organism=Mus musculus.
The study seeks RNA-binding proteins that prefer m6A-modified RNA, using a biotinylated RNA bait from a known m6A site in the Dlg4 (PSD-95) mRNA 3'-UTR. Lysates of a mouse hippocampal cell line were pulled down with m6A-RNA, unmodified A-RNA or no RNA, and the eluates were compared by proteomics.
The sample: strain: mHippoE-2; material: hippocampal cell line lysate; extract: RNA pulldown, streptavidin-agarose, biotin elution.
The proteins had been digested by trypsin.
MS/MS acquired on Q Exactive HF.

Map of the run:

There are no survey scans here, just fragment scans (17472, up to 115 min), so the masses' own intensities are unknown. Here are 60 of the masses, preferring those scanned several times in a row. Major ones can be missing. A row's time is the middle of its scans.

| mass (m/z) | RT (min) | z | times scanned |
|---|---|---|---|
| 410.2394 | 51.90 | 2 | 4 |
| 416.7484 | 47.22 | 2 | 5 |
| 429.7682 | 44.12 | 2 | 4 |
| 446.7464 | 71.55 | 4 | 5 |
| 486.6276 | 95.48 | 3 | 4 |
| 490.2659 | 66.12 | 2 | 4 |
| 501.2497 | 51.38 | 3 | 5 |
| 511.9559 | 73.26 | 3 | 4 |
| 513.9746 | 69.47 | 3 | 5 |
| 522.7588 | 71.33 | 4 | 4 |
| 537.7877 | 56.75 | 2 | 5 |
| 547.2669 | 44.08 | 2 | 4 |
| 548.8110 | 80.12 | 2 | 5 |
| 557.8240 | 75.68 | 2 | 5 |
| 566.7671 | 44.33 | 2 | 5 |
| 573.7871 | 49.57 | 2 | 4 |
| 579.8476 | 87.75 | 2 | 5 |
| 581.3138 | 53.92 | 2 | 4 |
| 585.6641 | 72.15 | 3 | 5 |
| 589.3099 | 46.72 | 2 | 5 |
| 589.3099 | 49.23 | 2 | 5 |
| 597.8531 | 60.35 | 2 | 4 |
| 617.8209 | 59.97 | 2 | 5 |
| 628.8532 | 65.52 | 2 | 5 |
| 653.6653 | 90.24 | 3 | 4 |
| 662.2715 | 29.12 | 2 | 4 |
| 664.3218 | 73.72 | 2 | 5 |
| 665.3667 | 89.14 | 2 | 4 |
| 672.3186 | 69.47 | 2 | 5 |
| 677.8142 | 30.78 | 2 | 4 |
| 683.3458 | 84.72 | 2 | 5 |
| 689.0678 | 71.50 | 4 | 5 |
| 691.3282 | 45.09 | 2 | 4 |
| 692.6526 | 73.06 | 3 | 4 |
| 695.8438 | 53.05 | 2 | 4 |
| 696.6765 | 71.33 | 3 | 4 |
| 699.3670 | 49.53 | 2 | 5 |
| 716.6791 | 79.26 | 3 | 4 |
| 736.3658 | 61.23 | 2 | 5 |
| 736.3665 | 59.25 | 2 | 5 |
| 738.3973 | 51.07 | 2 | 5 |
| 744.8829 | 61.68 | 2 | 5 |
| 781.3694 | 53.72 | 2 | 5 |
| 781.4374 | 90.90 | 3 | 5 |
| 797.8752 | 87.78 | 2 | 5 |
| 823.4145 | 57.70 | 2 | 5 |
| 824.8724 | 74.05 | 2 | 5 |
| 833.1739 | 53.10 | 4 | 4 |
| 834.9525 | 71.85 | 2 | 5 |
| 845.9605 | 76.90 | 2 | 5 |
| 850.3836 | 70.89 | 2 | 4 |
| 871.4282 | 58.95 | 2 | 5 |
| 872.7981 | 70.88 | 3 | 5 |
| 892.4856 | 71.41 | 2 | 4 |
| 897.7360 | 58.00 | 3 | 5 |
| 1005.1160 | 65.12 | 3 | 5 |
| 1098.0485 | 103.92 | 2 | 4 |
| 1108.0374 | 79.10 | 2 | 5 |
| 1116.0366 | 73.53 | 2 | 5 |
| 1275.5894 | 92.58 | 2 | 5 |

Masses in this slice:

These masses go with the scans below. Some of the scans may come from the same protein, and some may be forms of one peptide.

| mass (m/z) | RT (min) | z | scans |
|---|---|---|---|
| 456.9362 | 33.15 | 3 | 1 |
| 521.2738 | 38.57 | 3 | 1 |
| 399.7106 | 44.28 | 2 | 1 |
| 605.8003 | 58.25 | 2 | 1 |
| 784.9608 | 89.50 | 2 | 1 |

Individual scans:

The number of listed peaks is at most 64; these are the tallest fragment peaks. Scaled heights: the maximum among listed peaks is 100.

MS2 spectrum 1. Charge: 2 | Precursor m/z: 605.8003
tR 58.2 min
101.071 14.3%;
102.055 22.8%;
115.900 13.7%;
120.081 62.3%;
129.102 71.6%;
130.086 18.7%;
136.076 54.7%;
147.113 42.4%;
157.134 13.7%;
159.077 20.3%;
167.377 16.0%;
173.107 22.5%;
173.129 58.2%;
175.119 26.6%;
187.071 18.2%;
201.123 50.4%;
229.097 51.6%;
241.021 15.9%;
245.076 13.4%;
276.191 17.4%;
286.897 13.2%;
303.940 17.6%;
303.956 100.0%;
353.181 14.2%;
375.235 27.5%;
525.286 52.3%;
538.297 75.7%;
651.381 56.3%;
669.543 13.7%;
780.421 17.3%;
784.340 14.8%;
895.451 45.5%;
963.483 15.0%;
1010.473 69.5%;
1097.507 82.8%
Peptide candidates:
  LSDDEIYSLR, 99%
Peak identities:
- y9, 1097.51
- y4, 538.30
- y8, 1010.47
- a2, 173.13
- y5, 651.38
- Imm-Y, 136.08
- b2, 201.12
- y7, 895.45
- y3, 375.24
- y1, 175.12
- Imm-E, 102.06
- y6, 780.42
- DE internal, 245.08

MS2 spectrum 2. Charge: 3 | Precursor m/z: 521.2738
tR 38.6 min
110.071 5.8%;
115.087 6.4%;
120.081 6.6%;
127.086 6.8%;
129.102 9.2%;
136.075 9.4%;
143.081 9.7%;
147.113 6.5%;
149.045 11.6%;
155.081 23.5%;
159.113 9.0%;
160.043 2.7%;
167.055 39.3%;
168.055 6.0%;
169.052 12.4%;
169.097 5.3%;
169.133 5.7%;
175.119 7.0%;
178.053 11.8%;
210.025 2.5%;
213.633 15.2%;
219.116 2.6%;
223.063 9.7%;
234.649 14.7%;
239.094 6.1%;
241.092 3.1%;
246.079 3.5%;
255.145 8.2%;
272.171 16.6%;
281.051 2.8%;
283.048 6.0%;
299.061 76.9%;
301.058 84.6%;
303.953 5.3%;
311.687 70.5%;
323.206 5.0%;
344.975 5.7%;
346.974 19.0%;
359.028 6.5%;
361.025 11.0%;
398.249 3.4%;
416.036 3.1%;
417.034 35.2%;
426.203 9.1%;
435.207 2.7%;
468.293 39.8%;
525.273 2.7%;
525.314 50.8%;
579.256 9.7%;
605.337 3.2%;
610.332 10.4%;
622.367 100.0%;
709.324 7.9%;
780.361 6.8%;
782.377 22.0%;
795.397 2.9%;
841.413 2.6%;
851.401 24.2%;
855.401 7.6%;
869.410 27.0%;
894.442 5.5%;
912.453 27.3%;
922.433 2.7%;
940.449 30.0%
Peptide candidates:
  AAVRPDGDSAPGPVPR, 99%
Peak identities:
- y6, 622.37
- y6(2+), 311.69
- y5, 525.31
- y4, 468.29
- b10, 940.45
- a10, 912.45
- b9, 869.41
- b9-18, 851.40
- PG internal, 155.08
- b8, 782.38
- y2, 272.17
- y4(2+), 234.65
- b6, 610.33
- b2, 143.08
- b9-18(2+), 426.20
- y2-17, 255.15
- y1, 175.12
- PG-28 internal, 127.09
- a2, 115.09
- AP internal, 169.10
- b4, 398.25
- y6-17, 605.34
- b10-18, 922.43
- b9(2+), 435.21
- a9, 841.41

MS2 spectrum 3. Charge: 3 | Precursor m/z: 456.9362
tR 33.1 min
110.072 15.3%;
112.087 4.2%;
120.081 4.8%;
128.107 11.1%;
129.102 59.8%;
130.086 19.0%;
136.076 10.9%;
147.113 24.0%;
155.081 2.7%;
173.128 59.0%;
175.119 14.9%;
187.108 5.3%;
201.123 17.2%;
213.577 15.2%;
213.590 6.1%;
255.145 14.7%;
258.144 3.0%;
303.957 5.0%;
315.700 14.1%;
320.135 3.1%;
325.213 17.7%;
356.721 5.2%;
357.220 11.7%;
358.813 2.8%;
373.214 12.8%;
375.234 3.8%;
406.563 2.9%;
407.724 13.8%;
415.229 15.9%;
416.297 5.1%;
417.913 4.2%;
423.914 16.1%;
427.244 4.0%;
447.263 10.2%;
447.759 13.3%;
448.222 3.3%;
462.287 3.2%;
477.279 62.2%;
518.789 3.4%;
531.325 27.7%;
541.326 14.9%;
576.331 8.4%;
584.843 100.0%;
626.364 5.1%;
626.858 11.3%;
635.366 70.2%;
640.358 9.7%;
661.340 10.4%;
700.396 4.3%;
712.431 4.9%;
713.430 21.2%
Peptide candidates:
  VTSKPRPVELSR, 99%
Peak identities:
- y10(2+), 584.84
- y11(2+), 635.37
- y8(2+), 477.28
- a2, 173.13
- b2, 201.12
- y11(3+), 423.91
- y1, 175.12
- y9(2+), 541.33
- y3-18, 357.22
- y11-17(2+), 626.86
- y10-17(2+), 576.33
- y11-18(2+), 626.36
- y6, 700.40
- Imm-R-17, 112.09
- y3, 375.23

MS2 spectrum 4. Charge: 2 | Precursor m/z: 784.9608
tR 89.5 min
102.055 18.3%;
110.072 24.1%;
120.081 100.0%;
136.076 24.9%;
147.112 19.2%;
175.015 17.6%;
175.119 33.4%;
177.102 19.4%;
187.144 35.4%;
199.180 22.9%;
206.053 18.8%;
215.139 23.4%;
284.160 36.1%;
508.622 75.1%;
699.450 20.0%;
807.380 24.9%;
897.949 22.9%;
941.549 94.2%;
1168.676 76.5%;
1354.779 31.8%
Peptide candidates:
  ITSVNINQALNLLR, 90%
Peak identities:
- y8, 941.55
- y10, 1168.68
- b3-18, 284.16
- a2, 187.14
- y1, 175.12
- y12, 1354.78
- b2, 215.14
- y6, 699.45

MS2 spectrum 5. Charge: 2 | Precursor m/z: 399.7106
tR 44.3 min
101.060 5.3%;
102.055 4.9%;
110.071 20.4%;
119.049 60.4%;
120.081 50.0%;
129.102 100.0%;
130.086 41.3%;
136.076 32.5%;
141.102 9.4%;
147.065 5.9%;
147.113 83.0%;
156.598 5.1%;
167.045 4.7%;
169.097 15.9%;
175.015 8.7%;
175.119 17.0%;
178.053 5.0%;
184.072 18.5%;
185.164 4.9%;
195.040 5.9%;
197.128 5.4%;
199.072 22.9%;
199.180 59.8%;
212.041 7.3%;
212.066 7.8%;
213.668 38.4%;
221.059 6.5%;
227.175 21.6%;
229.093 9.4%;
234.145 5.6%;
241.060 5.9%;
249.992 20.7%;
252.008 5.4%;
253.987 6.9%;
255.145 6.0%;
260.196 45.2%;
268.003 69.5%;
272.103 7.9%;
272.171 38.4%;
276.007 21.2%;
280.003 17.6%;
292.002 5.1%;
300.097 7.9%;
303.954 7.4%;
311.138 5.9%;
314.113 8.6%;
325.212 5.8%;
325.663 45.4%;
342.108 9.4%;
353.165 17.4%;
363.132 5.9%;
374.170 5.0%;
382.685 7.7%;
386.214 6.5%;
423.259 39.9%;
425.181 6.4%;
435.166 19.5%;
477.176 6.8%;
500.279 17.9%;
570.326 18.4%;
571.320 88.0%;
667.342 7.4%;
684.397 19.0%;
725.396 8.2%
Peptide candidates: no confident match

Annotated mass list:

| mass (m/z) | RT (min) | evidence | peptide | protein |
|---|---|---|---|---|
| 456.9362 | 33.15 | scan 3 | VTSKPRPVELSR | Slx9 |
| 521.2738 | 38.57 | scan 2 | AAVRPDGDSAPGPVPR | Slx9 |
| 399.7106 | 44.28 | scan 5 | no label | - |
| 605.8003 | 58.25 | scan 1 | LSDDEIYSLR | Kntc1 |
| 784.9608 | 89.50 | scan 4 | ITSVNINQALNLLR | Kntc1 |

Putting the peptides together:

- Scans 1 and 4: 2 peptides of Kinetochore-associated protein 1 (Kntc1, Q8C3Y4). These scans cover residues 889-898 and 1543-1556 of its 2207 residues.
- Scans 2 and 3: 2 peptides of Ribosome biogenesis protein SLX9 homolog (Slx9, P58468). These scans cover residues 14-29 and 158-169 of its 219 residues.